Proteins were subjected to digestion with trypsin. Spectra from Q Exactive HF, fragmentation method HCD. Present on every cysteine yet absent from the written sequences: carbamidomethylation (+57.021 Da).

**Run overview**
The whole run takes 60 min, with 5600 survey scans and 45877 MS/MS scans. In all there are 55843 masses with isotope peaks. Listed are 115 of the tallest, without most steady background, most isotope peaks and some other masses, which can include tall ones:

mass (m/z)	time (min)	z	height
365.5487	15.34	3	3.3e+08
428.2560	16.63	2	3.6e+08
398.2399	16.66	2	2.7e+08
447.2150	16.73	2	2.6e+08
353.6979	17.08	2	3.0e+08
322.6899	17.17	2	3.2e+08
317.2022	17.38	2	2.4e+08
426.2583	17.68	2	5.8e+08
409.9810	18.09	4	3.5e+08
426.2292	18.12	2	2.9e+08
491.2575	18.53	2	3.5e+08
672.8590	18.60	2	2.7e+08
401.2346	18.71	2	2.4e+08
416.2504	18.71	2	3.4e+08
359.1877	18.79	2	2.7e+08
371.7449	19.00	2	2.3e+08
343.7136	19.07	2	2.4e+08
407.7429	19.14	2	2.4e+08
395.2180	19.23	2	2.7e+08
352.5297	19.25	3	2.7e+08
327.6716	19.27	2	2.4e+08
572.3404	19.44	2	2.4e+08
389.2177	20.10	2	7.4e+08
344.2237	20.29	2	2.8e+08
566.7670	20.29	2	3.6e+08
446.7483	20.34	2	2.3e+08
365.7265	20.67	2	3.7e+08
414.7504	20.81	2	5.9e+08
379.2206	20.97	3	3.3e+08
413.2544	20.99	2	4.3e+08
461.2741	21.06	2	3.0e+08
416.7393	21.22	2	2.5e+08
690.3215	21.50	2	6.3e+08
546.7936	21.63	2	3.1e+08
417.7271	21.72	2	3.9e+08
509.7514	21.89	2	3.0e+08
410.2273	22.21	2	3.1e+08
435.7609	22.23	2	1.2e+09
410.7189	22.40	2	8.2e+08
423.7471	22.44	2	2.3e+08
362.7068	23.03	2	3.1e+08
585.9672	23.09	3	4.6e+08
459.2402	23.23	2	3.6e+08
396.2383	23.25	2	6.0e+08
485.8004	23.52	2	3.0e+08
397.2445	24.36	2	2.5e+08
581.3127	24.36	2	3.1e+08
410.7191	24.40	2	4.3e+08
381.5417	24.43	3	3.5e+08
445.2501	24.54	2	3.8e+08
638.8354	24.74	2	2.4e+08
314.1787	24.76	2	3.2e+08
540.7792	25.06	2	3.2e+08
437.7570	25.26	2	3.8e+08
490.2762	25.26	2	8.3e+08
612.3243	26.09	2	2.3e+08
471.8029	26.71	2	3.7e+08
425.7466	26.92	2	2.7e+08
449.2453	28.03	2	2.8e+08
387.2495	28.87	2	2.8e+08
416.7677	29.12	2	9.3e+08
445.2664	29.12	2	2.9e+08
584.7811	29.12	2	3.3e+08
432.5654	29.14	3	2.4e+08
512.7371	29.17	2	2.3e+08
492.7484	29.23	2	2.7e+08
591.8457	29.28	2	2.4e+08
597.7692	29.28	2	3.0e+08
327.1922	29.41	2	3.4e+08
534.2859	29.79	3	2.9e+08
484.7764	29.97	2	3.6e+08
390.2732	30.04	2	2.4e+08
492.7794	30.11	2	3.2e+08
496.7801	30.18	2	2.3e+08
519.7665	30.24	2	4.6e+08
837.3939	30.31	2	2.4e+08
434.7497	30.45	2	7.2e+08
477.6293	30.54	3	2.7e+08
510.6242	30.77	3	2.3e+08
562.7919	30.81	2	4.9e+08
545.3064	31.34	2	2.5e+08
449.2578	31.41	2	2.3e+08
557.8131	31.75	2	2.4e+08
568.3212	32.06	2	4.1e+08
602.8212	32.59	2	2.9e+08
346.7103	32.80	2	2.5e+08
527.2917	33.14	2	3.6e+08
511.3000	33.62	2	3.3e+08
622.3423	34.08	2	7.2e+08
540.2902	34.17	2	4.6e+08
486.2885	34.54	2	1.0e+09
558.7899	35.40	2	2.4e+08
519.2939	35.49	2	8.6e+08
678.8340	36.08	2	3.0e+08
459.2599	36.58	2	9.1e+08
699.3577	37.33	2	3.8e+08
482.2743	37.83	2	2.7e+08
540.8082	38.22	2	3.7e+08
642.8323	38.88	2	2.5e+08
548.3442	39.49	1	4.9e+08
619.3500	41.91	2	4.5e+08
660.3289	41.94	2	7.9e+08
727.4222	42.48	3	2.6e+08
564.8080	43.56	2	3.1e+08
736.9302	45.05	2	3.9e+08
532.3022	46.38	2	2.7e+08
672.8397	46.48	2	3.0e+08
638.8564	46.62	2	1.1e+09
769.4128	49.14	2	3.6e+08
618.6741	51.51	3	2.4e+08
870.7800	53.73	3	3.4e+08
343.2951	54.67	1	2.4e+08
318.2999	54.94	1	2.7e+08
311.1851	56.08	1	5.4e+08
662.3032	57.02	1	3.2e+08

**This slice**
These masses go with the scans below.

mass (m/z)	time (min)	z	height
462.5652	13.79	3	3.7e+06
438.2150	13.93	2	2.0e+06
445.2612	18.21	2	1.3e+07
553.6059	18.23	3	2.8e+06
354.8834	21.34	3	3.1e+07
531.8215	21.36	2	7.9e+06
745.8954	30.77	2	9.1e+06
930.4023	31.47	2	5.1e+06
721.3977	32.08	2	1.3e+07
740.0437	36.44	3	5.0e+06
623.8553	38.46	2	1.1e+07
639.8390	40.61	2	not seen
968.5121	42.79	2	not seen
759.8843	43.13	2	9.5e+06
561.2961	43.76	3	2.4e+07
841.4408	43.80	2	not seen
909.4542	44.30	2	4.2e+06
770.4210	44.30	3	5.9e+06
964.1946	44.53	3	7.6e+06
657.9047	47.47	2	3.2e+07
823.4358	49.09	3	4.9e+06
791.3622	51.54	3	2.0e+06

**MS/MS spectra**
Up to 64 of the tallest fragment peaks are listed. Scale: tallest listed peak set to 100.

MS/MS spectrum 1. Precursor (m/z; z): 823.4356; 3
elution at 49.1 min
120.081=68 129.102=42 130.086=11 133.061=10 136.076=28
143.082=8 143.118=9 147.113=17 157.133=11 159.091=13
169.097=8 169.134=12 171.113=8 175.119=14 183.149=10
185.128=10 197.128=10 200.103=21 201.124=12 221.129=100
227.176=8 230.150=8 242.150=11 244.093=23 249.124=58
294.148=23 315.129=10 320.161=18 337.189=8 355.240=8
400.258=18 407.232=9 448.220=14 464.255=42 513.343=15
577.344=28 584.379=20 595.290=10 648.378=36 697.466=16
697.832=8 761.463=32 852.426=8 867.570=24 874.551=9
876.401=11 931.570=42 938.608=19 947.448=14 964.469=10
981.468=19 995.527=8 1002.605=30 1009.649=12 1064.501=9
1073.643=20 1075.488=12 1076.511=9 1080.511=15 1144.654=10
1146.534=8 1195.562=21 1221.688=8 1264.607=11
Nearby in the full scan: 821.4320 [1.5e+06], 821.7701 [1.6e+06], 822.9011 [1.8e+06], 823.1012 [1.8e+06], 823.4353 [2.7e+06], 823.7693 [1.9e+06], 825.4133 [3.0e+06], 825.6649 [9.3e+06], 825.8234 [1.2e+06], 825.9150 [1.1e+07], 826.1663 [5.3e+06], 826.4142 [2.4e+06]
Proposed peptide: TFAQFKEEVDQAAAGLLALGLM[+15.9949]K via the M+1 peak (prob. 0.99)
Annotation: y1 147.113; y2 294.148; y3 407.232; y4 464.255; y5 577.344; y6 648.378; y7 761.463; y8 874.551; y9 931.570; y10 1002.605; y11 1073.643; b2 249.124; b3 320.161; b4 448.220; b5 595.290; b7 852.426; b8 981.468; b10 1195.562; b12(2+) 697.832; y1-H2O 129.102; y1-NH3 130.086; y2-CH4SO 230.150; y4-CH4SO 400.258; y5-CH4SO 513.343; y6-CH4SO 584.379; y7-CH4SO 697.466; y9-CH4SO 867.570; y10-CH4SO 938.608; y11-CH4SO 1009.649; a2 221.129; internal AA 143.082; internal GL-CO 143.118; internal LA-CO 157.133; internal GL 171.113; internal LA 185.128; internal AQ 200.103; internal LL 227.176; internal AGL 242.150; internal DQ 244.093; internal DQA 315.129; F immonium 120.081

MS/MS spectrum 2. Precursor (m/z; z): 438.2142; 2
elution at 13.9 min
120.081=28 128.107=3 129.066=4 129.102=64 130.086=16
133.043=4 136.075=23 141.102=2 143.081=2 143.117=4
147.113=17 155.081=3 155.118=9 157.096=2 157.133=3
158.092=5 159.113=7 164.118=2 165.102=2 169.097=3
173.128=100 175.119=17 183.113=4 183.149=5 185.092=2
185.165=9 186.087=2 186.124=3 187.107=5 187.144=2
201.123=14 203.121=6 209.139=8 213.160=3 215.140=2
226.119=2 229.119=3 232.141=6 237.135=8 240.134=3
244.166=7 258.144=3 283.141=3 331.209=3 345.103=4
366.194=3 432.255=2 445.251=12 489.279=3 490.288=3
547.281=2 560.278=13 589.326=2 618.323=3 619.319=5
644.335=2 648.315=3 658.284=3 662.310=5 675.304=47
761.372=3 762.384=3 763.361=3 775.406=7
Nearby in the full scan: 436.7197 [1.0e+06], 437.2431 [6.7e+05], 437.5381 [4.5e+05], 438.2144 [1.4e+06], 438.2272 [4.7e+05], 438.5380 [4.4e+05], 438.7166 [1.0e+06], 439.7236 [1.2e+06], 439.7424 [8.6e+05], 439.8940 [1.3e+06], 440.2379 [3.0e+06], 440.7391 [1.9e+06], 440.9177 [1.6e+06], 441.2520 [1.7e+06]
Proposed peptide: SLDDNVGR (prob. 0.99)
Annotation: y1 175.119; y2 232.141; y3 331.209; y4 445.251; y5 560.278; y6 675.304; b2 201.123; y1-NH3 158.092; y6-NH3 658.284; b2-H2O 183.113; a2 173.128; internal VG-CO 129.102; internal VG 157.096; internal LD 229.119; internal DDN 345.103

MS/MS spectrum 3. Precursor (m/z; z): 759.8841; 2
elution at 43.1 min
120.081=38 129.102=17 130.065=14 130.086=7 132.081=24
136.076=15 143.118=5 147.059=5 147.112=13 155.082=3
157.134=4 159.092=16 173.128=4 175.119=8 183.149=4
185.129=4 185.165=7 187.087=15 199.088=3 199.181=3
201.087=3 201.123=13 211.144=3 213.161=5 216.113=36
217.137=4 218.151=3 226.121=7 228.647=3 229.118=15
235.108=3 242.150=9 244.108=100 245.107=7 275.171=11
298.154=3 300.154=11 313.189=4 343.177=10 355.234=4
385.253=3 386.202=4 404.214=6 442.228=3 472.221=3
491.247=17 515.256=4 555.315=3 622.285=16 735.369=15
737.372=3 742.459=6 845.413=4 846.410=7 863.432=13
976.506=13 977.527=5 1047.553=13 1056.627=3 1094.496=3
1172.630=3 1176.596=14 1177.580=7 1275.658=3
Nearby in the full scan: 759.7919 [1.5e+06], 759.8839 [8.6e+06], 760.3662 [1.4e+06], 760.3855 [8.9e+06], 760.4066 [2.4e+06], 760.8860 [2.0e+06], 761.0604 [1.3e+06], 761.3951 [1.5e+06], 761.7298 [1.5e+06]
Proposed peptide: GWVEALQLMSEGAK (prob. 0.99)
Annotation: y1 147.112; y2 218.151; y3 275.171; y4 404.214; y5 491.247; y6 622.285; y7 735.369; y8 863.432; y9 976.506; y10 1047.553; y11 1176.596; y12 1275.658; b2 244.108; b3 343.177; b4 472.221; y1-H2O 129.102; y1-NH3 130.086; y2-NH3 201.123; y4-H2O 386.202; y8-H2O 845.413; y8-NH3 846.410; a2 216.113; internal AL-CO 157.134; internal AL 185.129; internal EA 201.087; internal VE 229.118; internal LQ 242.150; internal VEA 300.154; internal ALQ 313.189; internal LQL 355.234; internal EALQ 442.228; W immonium 159.092

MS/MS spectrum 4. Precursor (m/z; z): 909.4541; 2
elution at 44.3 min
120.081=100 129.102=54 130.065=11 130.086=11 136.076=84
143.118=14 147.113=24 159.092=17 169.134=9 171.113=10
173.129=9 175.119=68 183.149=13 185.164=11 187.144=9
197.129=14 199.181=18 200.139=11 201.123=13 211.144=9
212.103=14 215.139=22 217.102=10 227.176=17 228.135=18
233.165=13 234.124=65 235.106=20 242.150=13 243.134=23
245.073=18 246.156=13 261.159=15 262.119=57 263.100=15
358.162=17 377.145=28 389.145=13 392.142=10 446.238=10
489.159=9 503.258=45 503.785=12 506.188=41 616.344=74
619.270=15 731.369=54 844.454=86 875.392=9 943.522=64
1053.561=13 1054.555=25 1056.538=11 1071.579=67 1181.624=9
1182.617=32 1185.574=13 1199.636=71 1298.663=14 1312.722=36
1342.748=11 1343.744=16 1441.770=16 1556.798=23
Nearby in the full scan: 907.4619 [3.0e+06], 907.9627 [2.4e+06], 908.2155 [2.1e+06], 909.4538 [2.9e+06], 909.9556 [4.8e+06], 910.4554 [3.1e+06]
Proposed peptide: NFDELQQVLDLGGVDR (prob. 0.99)
Annotation: y1 175.119; y4 446.238; y5 503.258; y6 616.344; y7 731.369; y8 844.454; y9 943.522; y10 1071.579; y11 1199.636; y12 1312.722; y13 1441.770; y14 1556.798; b2 262.119; b3 377.145; b4 506.188; b5 619.270; b7 875.392; y10-H2O 1053.561; y10-NH3 1054.555; y11-H2O 1181.624; y11-NH3 1182.617; b4-NH3 489.159; a2 234.124; internal LG-CO 143.118; internal LG 171.113; internal QV-CO 200.139; internal EL-CO 215.139; internal QV 228.135; internal LQ 242.150; internal EL 243.134; internal DEL 358.162; internal FDE 392.142; F immonium 120.081

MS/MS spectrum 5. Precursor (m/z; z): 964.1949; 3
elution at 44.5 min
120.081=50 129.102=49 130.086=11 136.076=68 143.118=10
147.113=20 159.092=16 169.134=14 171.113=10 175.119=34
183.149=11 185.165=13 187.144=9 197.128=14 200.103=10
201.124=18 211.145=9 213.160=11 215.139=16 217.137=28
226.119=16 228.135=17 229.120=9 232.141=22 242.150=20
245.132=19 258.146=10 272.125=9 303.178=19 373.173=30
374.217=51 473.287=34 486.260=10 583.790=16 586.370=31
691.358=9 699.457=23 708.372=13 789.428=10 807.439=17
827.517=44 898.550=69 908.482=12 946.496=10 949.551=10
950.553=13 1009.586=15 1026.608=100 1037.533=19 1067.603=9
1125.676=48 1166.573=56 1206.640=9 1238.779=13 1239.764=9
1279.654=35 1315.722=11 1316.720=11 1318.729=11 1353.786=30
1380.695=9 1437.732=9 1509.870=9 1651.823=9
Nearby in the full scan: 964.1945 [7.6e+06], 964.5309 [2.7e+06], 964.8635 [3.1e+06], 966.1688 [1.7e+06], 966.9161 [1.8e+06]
Proposed peptide: LQVEHTVTEEITGVDLVQAQLLVAAGR via the M+1 peak (prob. 0.99)
Annotation: y1 175.119; y2 232.141; y3 303.178; y4 374.217; y5 473.287; y6 586.370; y7 699.457; y8 827.517; y9 898.550; y10 1026.608; y11 1125.676; y12 1238.779; y13 1353.786; y15 1509.870; b2 242.150; b6 708.372; b7 807.439; b8 908.482; b9 1037.533; b10 1166.573; b10(2+) 583.790; b11 1279.654; b12 1380.695; b13 1437.732; b15 1651.823; y10-NH3 1009.586; y25-H2O(2+) 1315.722; b7-H2O 789.428; internal VA-CO 143.118; internal VA 171.113; internal LV-CO 185.165; internal IT-CO 187.144; internal IT-H2O 197.128; internal QA 200.103; internal TV 201.124; internal LV 213.160; internal IT 215.139; internal QV 228.135; internal VE 229.120; internal TGV 258.146; internal GVD 272.125; internal TGVD 373.173

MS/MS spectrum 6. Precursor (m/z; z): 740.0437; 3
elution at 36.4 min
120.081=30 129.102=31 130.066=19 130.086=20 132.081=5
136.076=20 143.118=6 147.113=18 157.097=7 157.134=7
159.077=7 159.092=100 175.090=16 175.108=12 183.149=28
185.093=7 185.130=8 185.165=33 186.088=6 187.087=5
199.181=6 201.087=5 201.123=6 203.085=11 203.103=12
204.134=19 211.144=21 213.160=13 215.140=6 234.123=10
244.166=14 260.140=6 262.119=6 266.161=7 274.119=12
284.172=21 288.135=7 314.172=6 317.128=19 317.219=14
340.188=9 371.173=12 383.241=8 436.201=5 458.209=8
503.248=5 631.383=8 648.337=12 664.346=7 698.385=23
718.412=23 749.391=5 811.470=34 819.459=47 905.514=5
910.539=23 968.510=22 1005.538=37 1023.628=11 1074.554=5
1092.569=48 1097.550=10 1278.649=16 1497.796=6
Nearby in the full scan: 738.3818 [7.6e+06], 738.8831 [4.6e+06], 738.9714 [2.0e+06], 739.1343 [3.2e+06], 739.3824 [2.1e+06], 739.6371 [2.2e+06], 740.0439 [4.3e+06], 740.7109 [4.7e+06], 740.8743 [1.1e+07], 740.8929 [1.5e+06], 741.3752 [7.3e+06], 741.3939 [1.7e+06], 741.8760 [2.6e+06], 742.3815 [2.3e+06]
Proposed peptide: MANFSGISSGNELVLSEVVHK (prob. 0.99)
Annotation: y1 147.113; y2 284.172; y3 383.241; y6 698.385; y7 811.470; y8 910.539; y9 1023.628; y14 1497.796; y14(2+) 749.391; b2 203.085; b3 317.128; y1-H2O 129.102; y1-NH3 130.086; y2-H2O 266.161; a2 175.090; F immonium 120.081

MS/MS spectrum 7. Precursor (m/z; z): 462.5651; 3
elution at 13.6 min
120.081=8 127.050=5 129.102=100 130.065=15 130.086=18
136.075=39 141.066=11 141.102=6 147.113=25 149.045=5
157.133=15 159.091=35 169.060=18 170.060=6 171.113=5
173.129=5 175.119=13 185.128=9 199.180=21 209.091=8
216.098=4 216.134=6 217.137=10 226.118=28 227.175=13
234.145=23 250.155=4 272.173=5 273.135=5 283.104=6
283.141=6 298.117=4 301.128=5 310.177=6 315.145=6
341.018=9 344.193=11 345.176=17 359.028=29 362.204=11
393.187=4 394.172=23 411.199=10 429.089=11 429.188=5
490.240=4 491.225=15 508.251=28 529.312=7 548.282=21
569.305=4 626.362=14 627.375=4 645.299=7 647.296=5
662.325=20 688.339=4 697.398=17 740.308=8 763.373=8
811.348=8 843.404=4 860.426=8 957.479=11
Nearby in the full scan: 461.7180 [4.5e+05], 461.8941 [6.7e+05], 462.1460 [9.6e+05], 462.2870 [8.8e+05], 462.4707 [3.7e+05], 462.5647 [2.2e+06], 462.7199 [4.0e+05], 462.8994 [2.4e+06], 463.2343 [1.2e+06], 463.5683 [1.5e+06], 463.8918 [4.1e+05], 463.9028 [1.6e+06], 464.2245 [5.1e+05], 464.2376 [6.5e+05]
Proposed peptide: EGNKPPTNWQSK (prob. 0.99)
Annotation: y1 147.113; y2 234.145; y3 362.204; y4 548.282; y5 662.325; y6 763.373; y7 860.426; y8 957.479; y1-H2O 129.102; y1-NH3 130.086; y2-H2O 216.134; y3-H2O 344.193; y3-NH3 345.176; y5-NH3 645.299; y7-NH3 843.404; b2-H2O 169.060; b3-H2O 283.104; b4-H2O 411.199; b5-H2O 508.251; internal NWQ 429.188; W immonium 159.091

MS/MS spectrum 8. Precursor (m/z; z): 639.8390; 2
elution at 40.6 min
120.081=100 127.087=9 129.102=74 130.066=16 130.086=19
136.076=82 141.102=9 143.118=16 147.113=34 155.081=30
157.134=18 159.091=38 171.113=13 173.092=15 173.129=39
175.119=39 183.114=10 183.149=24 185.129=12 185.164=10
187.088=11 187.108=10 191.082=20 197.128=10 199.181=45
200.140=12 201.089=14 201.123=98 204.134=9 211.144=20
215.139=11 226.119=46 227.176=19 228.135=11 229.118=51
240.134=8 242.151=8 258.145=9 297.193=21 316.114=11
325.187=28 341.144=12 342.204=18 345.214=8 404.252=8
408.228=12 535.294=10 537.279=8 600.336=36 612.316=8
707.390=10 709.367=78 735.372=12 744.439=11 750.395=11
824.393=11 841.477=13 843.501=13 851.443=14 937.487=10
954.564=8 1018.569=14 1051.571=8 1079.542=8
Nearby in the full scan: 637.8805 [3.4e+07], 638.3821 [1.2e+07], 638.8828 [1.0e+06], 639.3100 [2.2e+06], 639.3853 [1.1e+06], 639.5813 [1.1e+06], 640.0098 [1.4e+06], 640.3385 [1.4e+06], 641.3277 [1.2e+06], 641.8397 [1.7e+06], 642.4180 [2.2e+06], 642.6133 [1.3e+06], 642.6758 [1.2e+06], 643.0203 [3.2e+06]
Proposed peptide: DIILDPGFGFGK (prob. 0.50); or DLIIDPGFGFGK (prob. 0.50)
Mass alone cannot separate the I and L versions.
Annotation, taking the likeliest candidate: y1 147.113; y2 204.134; y4 408.228; y6 612.316; y7 709.367; y8 824.393; y9 937.487; b2 229.118; b3 342.204; y1-H2O 129.102; y1-NH3 130.086; y2-NH3 187.108; a2 201.123; F immonium 120.081

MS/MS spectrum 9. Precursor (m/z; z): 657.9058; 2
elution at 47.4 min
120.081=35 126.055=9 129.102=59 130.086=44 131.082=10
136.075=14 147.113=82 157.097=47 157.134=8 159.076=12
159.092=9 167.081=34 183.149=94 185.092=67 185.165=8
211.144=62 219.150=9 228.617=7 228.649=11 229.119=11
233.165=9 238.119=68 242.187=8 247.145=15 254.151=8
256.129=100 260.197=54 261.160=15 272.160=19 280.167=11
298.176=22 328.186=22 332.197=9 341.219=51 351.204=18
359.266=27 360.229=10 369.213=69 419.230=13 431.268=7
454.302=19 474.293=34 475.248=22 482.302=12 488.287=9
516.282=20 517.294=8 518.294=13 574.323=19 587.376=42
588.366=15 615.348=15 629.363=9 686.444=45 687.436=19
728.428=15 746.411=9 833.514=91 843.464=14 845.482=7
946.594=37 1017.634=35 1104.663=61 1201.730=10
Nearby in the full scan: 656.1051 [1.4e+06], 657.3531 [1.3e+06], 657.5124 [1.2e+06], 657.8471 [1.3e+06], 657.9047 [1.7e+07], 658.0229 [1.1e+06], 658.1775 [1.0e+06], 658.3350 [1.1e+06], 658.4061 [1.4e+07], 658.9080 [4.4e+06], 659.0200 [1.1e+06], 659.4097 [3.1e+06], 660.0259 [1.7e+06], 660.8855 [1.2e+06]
Proposed peptide: LPSALFVIDVLK (prob. 0.99)
Annotation: y1 147.113; y2 260.197; y3 359.266; y4 474.293; y5 587.376; y6 686.444; y7 833.514; y8 946.594; y9 1017.634; y10 1104.663; y11 1201.730; b2 211.144; b3 298.176; b4 369.213; b5 482.302; b6 629.363; b7 728.428; y1-H2O 129.102; y1-NH3 130.086; y2-H2O 242.187; b3-H2O 280.167; b4-H2O 351.204; a2 183.149; a4 341.219; a5 454.302; internal SA-CO 131.082; internal PS-CO 157.097; internal SA 159.076; internal PS-H2O 167.081; internal PS 185.092; internal FV-CO 219.150; internal ID 229.119; internal LF-CO 233.165; internal PSA-H2O 238.119; internal FV 247.145; internal SAL-H2O 254.151; internal PSA 256.129; internal LF 261.160; internal SAL 272.160; internal VID 328.186; internal ALF 332.197; internal LFV 360.229; internal SALF 419.230; internal ALFV 431.268; internal PSALF 516.282; internal PSALFV 615.348; F immonium 120.081

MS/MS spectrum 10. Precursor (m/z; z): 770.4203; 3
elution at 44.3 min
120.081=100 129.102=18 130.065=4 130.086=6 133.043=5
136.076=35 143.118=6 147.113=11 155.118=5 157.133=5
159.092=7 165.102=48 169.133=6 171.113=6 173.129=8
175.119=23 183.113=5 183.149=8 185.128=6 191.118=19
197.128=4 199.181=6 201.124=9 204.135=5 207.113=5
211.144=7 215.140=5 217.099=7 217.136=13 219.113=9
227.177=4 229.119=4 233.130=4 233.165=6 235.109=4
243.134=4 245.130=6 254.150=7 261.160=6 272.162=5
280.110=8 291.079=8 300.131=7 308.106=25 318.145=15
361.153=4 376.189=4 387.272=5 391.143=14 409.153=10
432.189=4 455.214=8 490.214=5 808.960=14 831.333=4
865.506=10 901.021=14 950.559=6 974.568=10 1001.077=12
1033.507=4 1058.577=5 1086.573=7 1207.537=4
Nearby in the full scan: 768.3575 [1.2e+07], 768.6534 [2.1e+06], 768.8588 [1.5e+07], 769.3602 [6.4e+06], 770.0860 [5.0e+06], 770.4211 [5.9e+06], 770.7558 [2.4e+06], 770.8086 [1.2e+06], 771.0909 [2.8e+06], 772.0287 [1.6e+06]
Proposed peptide: FCTVALGTGASLRPLFTELVR via the M+1 peak (prob. 0.90)
Annotation: y1 175.119; y3 387.272; y8 974.568; y15(2+) 808.960; y16(2+) 865.506; y17(2+) 901.021; y18(2+) 950.559; y19(2+) 1001.077; b2 308.106; b3 409.153; b3-H2O 391.143; b4-H2O 490.214; b20-H2O(2+) 1058.577; a2 280.110; internal TVA-H2O 254.150; internal TVA 272.162; internal CTV 361.153; internal CTVA 432.189; F immonium 120.081; C(cam) immonium 133.043

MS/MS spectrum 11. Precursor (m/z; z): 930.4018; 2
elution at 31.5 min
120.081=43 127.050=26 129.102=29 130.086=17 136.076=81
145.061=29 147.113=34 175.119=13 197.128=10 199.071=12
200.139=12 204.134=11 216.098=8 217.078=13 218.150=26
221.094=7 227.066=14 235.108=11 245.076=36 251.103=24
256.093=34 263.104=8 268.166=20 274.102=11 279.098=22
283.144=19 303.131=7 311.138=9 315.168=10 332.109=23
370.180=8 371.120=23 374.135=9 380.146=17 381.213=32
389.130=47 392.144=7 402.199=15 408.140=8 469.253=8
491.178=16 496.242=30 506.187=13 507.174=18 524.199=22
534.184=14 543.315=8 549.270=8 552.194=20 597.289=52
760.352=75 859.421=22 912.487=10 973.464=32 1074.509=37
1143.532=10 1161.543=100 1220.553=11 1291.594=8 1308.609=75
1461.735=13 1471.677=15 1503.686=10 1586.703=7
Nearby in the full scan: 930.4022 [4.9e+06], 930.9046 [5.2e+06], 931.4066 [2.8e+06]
Proposed peptide: GSEDYFSTNVYTDYAK (prob. 0.99)
Annotation: y1 147.113; y2 218.150; y3 381.213; y4 496.242; y5 597.289; y6 760.352; y7 859.421; y8 973.464; y9 1074.509; y10 1161.543; y11 1308.609; y12 1471.677; y13 1586.703; b2 145.061; b3 274.102; b4 389.130; b5 552.194; y1-H2O 129.102; y1-NH3 130.086; y2-H2O 200.139; y10-H2O 1143.532; y11-NH3 1291.594; b2-H2O 127.050; b3-H2O 256.093; b4-H2O 371.120; b5-H2O 534.184; a5 524.199; internal TN 216.098; internal ED-H2O 227.066; internal FS 235.108; internal ED 245.076; internal DY-CO 251.103; internal DY 279.098; internal YF-CO 283.144; internal STN 303.131; internal YF 311.138; internal TNV 315.168; internal SED 332.109; internal YTD 380.146; internal STNV 402.199; internal EDY 408.140; F immonium 120.081; Y immonium 136.076

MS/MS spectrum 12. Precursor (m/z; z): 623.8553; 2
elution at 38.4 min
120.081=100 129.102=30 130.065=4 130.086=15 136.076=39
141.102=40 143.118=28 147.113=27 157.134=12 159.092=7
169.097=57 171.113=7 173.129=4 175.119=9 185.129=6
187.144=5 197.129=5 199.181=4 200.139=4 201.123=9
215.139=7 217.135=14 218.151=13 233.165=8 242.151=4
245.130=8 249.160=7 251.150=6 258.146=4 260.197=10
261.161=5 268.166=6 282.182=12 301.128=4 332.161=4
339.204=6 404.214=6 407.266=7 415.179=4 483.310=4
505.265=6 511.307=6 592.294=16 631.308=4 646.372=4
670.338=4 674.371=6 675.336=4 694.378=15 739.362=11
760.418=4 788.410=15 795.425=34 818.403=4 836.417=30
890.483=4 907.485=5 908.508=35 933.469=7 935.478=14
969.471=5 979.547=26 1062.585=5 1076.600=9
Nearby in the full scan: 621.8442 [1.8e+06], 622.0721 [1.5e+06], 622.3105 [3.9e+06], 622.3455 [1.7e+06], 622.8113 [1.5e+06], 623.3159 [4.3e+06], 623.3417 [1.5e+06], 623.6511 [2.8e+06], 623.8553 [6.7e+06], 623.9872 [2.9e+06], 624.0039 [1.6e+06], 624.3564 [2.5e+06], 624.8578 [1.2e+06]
Proposed peptide: GLPALTASEFLK (prob. 0.99)
Annotation: y1 147.113; y2 260.197; y3 407.266; y6 694.378; y7 795.425; y8 908.508; y9 979.547; y10 1076.600; b2 171.113; b3 268.166; b4 339.204; y1-H2O 129.102; y1-NH3 130.086; a2 143.118; internal LPA 282.182; F immonium 120.081
Likely interfering peptide: FLLHYNFPPFSTGEAK, 3+, precursor 623.32. Ions: y2 218.151; b2 261.161; y4 404.214; y5 505.265; b4 511.307; y6 592.294; b5 674.371; y7 739.362; b6 788.410; y8 836.417; y9 933.469; b7 935.478

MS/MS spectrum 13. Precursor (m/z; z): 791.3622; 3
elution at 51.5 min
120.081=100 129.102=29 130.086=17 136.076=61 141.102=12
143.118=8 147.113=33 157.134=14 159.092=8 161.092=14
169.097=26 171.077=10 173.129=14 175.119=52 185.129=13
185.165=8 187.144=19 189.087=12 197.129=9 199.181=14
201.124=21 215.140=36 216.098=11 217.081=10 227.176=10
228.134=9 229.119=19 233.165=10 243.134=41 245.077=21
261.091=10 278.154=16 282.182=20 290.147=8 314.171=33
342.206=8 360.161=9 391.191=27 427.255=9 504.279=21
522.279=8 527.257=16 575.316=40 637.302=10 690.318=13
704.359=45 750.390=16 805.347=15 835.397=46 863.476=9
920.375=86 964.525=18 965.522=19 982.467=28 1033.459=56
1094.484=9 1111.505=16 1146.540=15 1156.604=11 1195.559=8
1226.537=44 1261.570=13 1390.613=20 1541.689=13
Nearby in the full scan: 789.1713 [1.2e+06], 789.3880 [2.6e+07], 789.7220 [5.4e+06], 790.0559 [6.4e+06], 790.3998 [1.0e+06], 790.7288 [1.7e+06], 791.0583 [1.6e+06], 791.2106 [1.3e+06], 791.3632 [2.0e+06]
Proposed peptide: DRSPAYDDLIDEFMEAITDR (prob. 0.99)
Annotation: y1 175.119; y2 290.147; y3 391.191; y4 504.279; y5 575.316; y6 704.359; y7 835.397; y8 982.467; y9 1111.505; y10 1226.537; b5 527.257; b6 690.318; b7 805.347; b8 920.375; b9 1033.459; b10 1146.540; b11 1261.570; b12 1390.613; y9-NH3 1094.484; internal PA-CO 141.102; internal AI-CO 157.134; internal PA 169.097; internal AI 185.129; internal IT-CO 187.144; internal TD-CO 189.087; internal IT-H2O 197.129; internal LI-CO 199.181; internal DL-CO 201.124; internal IT 215.140; internal TD 217.081; internal LI 227.176; internal DL 229.119; internal DE 245.077; internal ME 261.091; internal EAI 314.171; F immonium 120.081; Y immonium 136.076

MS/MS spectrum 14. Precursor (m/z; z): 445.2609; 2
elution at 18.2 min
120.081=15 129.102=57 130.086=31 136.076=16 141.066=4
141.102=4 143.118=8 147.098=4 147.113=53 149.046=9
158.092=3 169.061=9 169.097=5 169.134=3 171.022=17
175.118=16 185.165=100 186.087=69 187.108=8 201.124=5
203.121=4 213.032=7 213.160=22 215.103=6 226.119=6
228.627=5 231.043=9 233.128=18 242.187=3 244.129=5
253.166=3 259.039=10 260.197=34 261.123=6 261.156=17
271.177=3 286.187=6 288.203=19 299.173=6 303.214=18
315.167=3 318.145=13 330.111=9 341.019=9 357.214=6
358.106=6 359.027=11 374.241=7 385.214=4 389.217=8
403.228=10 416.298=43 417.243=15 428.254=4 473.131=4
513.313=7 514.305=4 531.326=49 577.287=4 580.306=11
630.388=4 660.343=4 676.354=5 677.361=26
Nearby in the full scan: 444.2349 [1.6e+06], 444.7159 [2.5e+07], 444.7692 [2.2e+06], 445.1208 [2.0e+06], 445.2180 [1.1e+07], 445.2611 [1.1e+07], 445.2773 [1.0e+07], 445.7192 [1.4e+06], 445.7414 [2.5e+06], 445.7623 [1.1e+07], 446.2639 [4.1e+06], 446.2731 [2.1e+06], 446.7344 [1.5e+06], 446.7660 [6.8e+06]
Proposed peptide: IVPYGVNK (prob. 0.85)
Annotation: y1 147.113; y2 261.156; y4 417.243; y5 580.306; y6 677.361; b2 213.160; y1-H2O 129.102; y1-NH3 130.086; y2-NH3 244.129; y6-NH3 660.343; a2 185.165; internal PYG 318.145; Y immonium 136.076

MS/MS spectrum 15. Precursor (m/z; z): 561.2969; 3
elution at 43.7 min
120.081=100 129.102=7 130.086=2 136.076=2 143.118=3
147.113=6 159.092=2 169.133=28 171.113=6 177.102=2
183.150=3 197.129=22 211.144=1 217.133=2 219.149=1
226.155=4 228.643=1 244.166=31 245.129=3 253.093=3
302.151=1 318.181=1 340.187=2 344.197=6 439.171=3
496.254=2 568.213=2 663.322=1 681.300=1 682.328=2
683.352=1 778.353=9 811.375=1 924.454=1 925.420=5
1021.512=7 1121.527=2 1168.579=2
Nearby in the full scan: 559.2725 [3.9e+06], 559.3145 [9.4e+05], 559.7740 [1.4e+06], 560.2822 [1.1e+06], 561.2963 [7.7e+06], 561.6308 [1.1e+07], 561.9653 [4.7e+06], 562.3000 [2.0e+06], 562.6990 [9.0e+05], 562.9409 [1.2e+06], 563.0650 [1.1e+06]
Proposed peptide: LGFPVFPLEWHDPK (prob. 0.99)
Annotation: y1 147.113; y2 244.166; y4 496.254; y5 682.328; y6 811.375; y7 924.454; y8 1021.512; y9 1168.579; b2 171.113; b3 318.181; y1-H2O 129.102; y1-NH3 130.086; y2-H2O 226.155; a2 143.118; internal PV-CO 169.133; internal PL-CO 183.150; internal PV 197.129; internal PL 211.144; internal FP-CO 217.133; internal FP 245.129; internal HD 253.093; internal GFP 302.151; internal PLE 340.187; internal FPV 344.197; internal WHD 439.171; internal EWHD 568.213; internal PLEWH 663.322; internal PLEWHD 778.353; F immonium 120.081; W immonium 159.092

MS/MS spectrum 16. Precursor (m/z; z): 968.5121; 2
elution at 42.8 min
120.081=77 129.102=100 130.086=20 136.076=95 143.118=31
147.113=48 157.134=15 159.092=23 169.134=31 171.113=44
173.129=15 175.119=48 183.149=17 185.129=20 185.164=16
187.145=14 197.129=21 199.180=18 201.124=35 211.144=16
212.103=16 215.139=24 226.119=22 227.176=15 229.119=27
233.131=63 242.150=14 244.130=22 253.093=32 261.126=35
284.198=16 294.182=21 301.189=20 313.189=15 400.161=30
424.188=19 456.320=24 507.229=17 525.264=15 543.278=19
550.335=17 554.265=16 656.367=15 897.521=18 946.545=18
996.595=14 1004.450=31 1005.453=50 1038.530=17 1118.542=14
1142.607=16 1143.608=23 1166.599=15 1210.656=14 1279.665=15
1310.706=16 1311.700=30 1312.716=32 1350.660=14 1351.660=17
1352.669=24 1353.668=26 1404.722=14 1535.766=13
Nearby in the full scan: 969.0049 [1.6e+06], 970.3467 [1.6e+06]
Proposed peptide: GIDKELLQASINVMEFK via the M+1 peak (prob. 0.90)
Annotation: y1 147.113; y2 294.182; y4 554.265; y9 1038.530; y10 1166.599; y11 1279.665; b2 171.113; b5 543.278; b6 656.367; y1-H2O 129.102; y1-NH3 130.086; b5-H2O 525.264; a2 143.118; internal LQA 313.189; internal VMEF 507.229; F immonium 120.081

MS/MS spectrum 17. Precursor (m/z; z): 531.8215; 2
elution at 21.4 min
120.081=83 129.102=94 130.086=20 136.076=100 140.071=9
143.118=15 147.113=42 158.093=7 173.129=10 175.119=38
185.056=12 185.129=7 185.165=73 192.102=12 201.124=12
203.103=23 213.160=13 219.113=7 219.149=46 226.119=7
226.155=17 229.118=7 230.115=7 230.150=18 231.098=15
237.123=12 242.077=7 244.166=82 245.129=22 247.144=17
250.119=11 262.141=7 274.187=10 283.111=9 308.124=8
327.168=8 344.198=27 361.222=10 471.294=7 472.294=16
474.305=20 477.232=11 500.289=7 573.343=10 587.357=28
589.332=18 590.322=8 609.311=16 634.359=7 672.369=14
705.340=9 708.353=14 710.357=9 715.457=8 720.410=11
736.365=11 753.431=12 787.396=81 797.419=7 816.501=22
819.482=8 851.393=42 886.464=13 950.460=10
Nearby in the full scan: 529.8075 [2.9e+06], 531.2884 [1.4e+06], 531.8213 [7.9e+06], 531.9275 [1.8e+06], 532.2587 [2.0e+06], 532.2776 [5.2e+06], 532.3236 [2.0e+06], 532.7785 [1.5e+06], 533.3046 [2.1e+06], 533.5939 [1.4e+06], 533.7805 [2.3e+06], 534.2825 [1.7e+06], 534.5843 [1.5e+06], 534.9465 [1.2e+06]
Proposed peptide: VFTKPFVPK (prob. 0.99)
Annotation: y1 147.113; y2 244.166; y5 587.357; y6 715.457; y7 816.501; b2 247.144; b5 573.343; b6 720.410; b7 819.482; y1-H2O 129.102; y1-NH3 130.086; y2-H2O 226.155; y4-H2O 472.294; a2 219.149; internal PFV 344.198; F immonium 120.081
Likely interfering peptide: LVDM[+15.9949]DLSVR, 2+, precursor 532.28. Ions: y1 175.119; b2 213.160; y2 274.187; y3 361.222; y4 474.305; y5 589.332; y6 736.365; y7 851.393; y8 950.460

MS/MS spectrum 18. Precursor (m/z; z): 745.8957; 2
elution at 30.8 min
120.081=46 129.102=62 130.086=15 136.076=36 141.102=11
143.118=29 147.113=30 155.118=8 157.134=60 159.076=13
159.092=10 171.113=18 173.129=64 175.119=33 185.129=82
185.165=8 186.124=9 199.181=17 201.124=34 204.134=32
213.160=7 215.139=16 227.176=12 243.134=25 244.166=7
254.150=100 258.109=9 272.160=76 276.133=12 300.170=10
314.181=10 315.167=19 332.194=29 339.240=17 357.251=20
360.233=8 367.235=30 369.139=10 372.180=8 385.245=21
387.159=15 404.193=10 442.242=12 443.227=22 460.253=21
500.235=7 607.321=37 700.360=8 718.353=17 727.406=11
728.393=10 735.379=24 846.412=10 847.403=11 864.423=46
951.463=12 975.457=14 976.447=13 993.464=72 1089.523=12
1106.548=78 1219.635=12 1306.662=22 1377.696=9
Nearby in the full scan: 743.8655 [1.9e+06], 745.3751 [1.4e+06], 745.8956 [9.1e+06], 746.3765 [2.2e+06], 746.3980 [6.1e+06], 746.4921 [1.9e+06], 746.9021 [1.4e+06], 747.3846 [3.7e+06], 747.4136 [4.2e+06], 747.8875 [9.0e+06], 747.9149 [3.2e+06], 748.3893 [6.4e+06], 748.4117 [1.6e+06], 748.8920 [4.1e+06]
Proposed peptide: IASILEEQFQQGK (prob. 0.99)
Annotation: y1 147.113; y2 204.134; y3 332.194; y4 460.253; y5 607.321; y6 735.379; y7 864.423; y8 993.464; y9 1106.548; y10 1219.635; y11 1306.662; y12 1377.696; b2 185.129; b3 272.160; b4 385.245; y1-H2O 129.102; y1-NH3 130.086; y2-H2O 186.124; y3-H2O 314.181; y3-NH3 315.167; y4-H2O 442.242; y4-NH3 443.227; y6-NH3 718.353; y7-H2O 846.412; y7-NH3 847.403; y8-H2O 975.457; y8-NH3 976.447; y9-NH3 1089.523; b3-H2O 254.150; b4-H2O 367.235; a2 157.134; a3 244.166; a4 357.251; internal AS 159.076; internal SI-CO 173.129; internal IL-CO 199.181; internal SI 201.124; internal LE-CO 215.139; internal IL 227.176; internal LE 243.134; internal EQ 258.109; internal QF 276.133; internal QFQ 404.193; internal LEEQ 500.235; F immonium 120.081

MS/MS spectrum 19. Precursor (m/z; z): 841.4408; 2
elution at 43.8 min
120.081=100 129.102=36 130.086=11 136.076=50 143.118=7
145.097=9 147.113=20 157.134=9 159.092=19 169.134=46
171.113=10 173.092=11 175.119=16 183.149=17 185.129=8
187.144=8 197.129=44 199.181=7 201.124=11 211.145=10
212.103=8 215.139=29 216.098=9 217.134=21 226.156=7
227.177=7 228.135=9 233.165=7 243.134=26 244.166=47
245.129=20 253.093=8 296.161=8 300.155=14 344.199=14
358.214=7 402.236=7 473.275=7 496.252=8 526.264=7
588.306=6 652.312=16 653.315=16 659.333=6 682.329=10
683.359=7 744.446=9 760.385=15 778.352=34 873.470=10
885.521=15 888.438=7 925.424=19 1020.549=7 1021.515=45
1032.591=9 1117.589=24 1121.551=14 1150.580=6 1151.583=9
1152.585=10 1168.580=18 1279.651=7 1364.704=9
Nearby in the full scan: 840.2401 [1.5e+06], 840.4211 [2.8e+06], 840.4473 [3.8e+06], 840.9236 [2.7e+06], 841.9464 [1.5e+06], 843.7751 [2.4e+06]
The same neutral mass as scan 15, at another charge and at about the same time. Recurring here: that scan's b2, y1, y2, y4, y5, y8 and y9.
Proposed peptide: LGFPVFPLEWHDPK (prob. 0.99)
Annotation: y1 147.113; y2 244.166; y4 496.252; y5 682.329; y8 1021.515; y9 1168.580; y11 1364.704; b2 171.113; y1-H2O 129.102; y1-NH3 130.086; y2-H2O 226.156; a2 143.118; internal FPV 344.199; internal FPL 358.214; internal PLEW 526.264; internal PLEWHD 778.352; F immonium 120.081; W immonium 159.092

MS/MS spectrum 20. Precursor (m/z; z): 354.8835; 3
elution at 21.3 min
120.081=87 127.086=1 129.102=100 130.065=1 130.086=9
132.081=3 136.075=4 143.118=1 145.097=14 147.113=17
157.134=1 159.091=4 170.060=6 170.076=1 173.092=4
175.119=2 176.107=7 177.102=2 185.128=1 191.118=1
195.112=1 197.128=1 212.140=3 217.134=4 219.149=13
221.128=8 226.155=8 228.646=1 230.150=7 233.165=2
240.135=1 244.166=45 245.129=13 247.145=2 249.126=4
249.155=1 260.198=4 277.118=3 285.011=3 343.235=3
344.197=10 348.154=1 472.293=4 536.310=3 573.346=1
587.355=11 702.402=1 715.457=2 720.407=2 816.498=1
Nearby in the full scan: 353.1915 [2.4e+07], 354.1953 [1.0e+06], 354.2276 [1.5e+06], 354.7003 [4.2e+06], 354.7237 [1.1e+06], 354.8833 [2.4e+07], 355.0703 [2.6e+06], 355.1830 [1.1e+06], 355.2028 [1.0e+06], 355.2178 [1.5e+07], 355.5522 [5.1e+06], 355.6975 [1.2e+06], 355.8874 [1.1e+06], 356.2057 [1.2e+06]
The same neutral mass as scan 17, at another charge and at about the same time. Shared peaks include that scan's b2, b5, b6, y1, y2, y5, y6 and y7.
Proposed peptide: VFTKPFVPK (prob. 0.99)
Annotation: y1 147.113; y2 244.166; y3 343.235; y5 587.355; y6 715.457; y7 816.498; b2 247.145; b5 573.346; b6 720.407; y1-H2O 129.102; y1-NH3 130.086; y2-H2O 226.155; y4-H2O 472.293; b6-H2O 702.402; a2 219.149; internal VP 197.128; internal TK-H2O 212.140; internal PF-CO 217.134; internal FT-CO 221.128; internal TK 230.150; internal PF 245.129; internal FT 249.126; internal PFV 344.197; F immonium 120.081

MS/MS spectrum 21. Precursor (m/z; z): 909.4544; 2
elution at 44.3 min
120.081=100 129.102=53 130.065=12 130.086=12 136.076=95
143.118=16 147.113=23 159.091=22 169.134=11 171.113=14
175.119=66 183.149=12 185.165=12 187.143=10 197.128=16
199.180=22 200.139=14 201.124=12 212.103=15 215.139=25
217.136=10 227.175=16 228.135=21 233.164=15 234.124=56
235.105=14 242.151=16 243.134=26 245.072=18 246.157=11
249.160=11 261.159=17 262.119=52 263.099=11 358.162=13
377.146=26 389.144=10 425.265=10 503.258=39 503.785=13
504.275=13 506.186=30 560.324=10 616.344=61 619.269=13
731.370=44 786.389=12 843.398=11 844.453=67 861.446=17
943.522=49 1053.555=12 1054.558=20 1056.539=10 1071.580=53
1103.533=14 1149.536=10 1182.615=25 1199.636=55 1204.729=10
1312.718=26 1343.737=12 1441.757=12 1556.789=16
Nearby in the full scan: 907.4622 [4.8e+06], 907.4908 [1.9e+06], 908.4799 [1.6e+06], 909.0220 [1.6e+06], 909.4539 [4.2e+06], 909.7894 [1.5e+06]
The same precursor as scan 4 and at about the same time. The peaks in common include scan 4's y7, y8, y9, y10, y11, y12, y13 and y14.
Proposed peptide: NFDELQQVLDLGGVDR (prob. 0.99)
Annotation: y1 175.119; y5 503.258; y6 616.344; y7 731.370; y8 844.453; y9 943.522; y10 1071.580; y11 1199.636; y12 1312.718; y13 1441.757; y14 1556.789; b2 262.119; b3 377.146; b4 506.186; b5 619.269; y10-H2O 1053.555; y10-NH3 1054.558; y11-NH3 1182.615; a2 234.124; internal LG-CO 143.118; internal LG 171.113; internal QV-CO 200.139; internal EL-CO 215.139; internal QV 228.135; internal LQ 242.151; internal EL 243.134; internal DEL 358.162; F immonium 120.081

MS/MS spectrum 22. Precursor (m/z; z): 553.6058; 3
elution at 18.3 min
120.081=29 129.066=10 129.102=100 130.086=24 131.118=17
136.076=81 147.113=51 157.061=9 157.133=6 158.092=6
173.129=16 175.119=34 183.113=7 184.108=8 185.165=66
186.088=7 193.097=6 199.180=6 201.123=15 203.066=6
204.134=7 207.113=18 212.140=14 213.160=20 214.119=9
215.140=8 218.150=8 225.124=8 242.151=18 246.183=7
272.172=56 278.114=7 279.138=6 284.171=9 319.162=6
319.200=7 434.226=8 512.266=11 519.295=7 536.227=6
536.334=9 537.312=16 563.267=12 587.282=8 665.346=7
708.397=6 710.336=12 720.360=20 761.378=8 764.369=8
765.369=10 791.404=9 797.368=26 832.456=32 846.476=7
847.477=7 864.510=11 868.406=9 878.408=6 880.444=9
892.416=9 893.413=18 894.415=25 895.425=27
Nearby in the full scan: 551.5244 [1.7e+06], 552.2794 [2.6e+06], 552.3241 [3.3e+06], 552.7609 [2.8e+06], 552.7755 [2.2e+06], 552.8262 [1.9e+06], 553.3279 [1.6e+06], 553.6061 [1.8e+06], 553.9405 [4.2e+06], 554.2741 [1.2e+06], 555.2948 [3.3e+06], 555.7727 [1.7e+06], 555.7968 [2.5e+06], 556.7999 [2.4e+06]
Proposed peptide: VKGYASNAASFEDTAK (prob. 0.99)
Annotation: y1 147.113; y2 218.150; y3 319.200; y4 434.226; y5 563.267; y6 710.336; y7 797.368; y8 868.406; b5 519.295; b8 791.404; y1-H2O 129.102; y1-NH3 130.086; y2-NH3 201.123; F immonium 120.081; Y immonium 136.076

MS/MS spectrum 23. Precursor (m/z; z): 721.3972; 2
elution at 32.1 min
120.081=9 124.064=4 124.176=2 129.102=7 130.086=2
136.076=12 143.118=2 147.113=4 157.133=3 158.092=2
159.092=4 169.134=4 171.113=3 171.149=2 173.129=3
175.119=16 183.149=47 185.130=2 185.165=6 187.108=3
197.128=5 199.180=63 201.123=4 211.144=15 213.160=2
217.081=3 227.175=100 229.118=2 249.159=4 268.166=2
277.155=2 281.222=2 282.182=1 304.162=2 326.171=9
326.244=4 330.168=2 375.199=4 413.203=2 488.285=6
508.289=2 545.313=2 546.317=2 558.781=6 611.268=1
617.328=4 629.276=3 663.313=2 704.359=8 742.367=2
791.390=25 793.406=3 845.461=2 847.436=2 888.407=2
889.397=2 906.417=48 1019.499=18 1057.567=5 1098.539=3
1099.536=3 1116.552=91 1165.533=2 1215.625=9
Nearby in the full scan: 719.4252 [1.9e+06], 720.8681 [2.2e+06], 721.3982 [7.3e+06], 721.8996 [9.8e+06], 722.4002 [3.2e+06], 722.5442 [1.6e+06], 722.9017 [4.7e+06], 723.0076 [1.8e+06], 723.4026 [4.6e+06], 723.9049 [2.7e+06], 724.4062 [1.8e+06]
Proposed peptide: ILVPIDSSEIAER (prob. 0.99)
Annotation: y1 175.119; y2 304.162; y3 375.199; y4 488.285; y5 617.328; y6 704.359; y7 791.390; y8 906.417; y9 1019.499; y10 1116.552; y10(2+) 558.781; y11 1215.625; b2 227.175; b3 326.244; y1-NH3 158.092; y8-H2O 888.407; y8-NH3 889.397; y10-H2O 1098.539; y10-NH3 1099.536; a2 199.180; internal IA-CO 157.133; internal VP-CO 169.134; internal PI-CO 183.149; internal IA 185.130; internal LV-CO 185.165; internal VP 197.128; internal ID-CO 201.123; internal PI 211.144; internal LV 213.160; internal SE 217.081; internal ID 229.118; internal PID 326.171; internal SEI 330.168; internal PIDS 413.203; internal PIDSSE 629.276

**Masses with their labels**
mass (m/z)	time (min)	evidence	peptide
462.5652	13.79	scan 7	EGNKPPTNWQSK
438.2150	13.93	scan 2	SLDDNVGR
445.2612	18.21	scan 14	IVPYGVNK
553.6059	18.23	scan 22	VKGYASNAASFEDTAK
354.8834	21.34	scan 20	VFTKPFVPK
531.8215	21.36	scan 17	VFTKPFVPK
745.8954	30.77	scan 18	IASILEEQFQQGK
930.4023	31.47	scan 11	GSEDYFSTNVYTDYAK
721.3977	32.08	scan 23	ILVPIDSSEIAER
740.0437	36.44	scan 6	MANFSGISSGNELVLSEVVHK
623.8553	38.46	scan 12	GLPALTASEFLK
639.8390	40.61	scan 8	DIILDPGFGFGK (I or L uncertain)
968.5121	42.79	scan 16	GIDKELLQASINVMEFK via the M+1 peak
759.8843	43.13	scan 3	GWVEALQLMSEGAK
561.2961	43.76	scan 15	LGFPVFPLEWHDPK
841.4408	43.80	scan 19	LGFPVFPLEWHDPK
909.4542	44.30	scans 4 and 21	NFDELQQVLDLGGVDR
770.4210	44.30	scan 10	FCTVALGTGASLRPLFTELVR via the M+1 peak
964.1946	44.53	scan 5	LQVEHTVTEEITGVDLVQAQLLVAAGR via the M+1 peak
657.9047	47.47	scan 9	LPSALFVIDVLK
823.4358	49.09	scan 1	TFAQFKEEVDQAAAGLLALGLM[+15.9949]K via the M+1 peak
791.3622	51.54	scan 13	DRSPAYDDLIDEFMEAITDR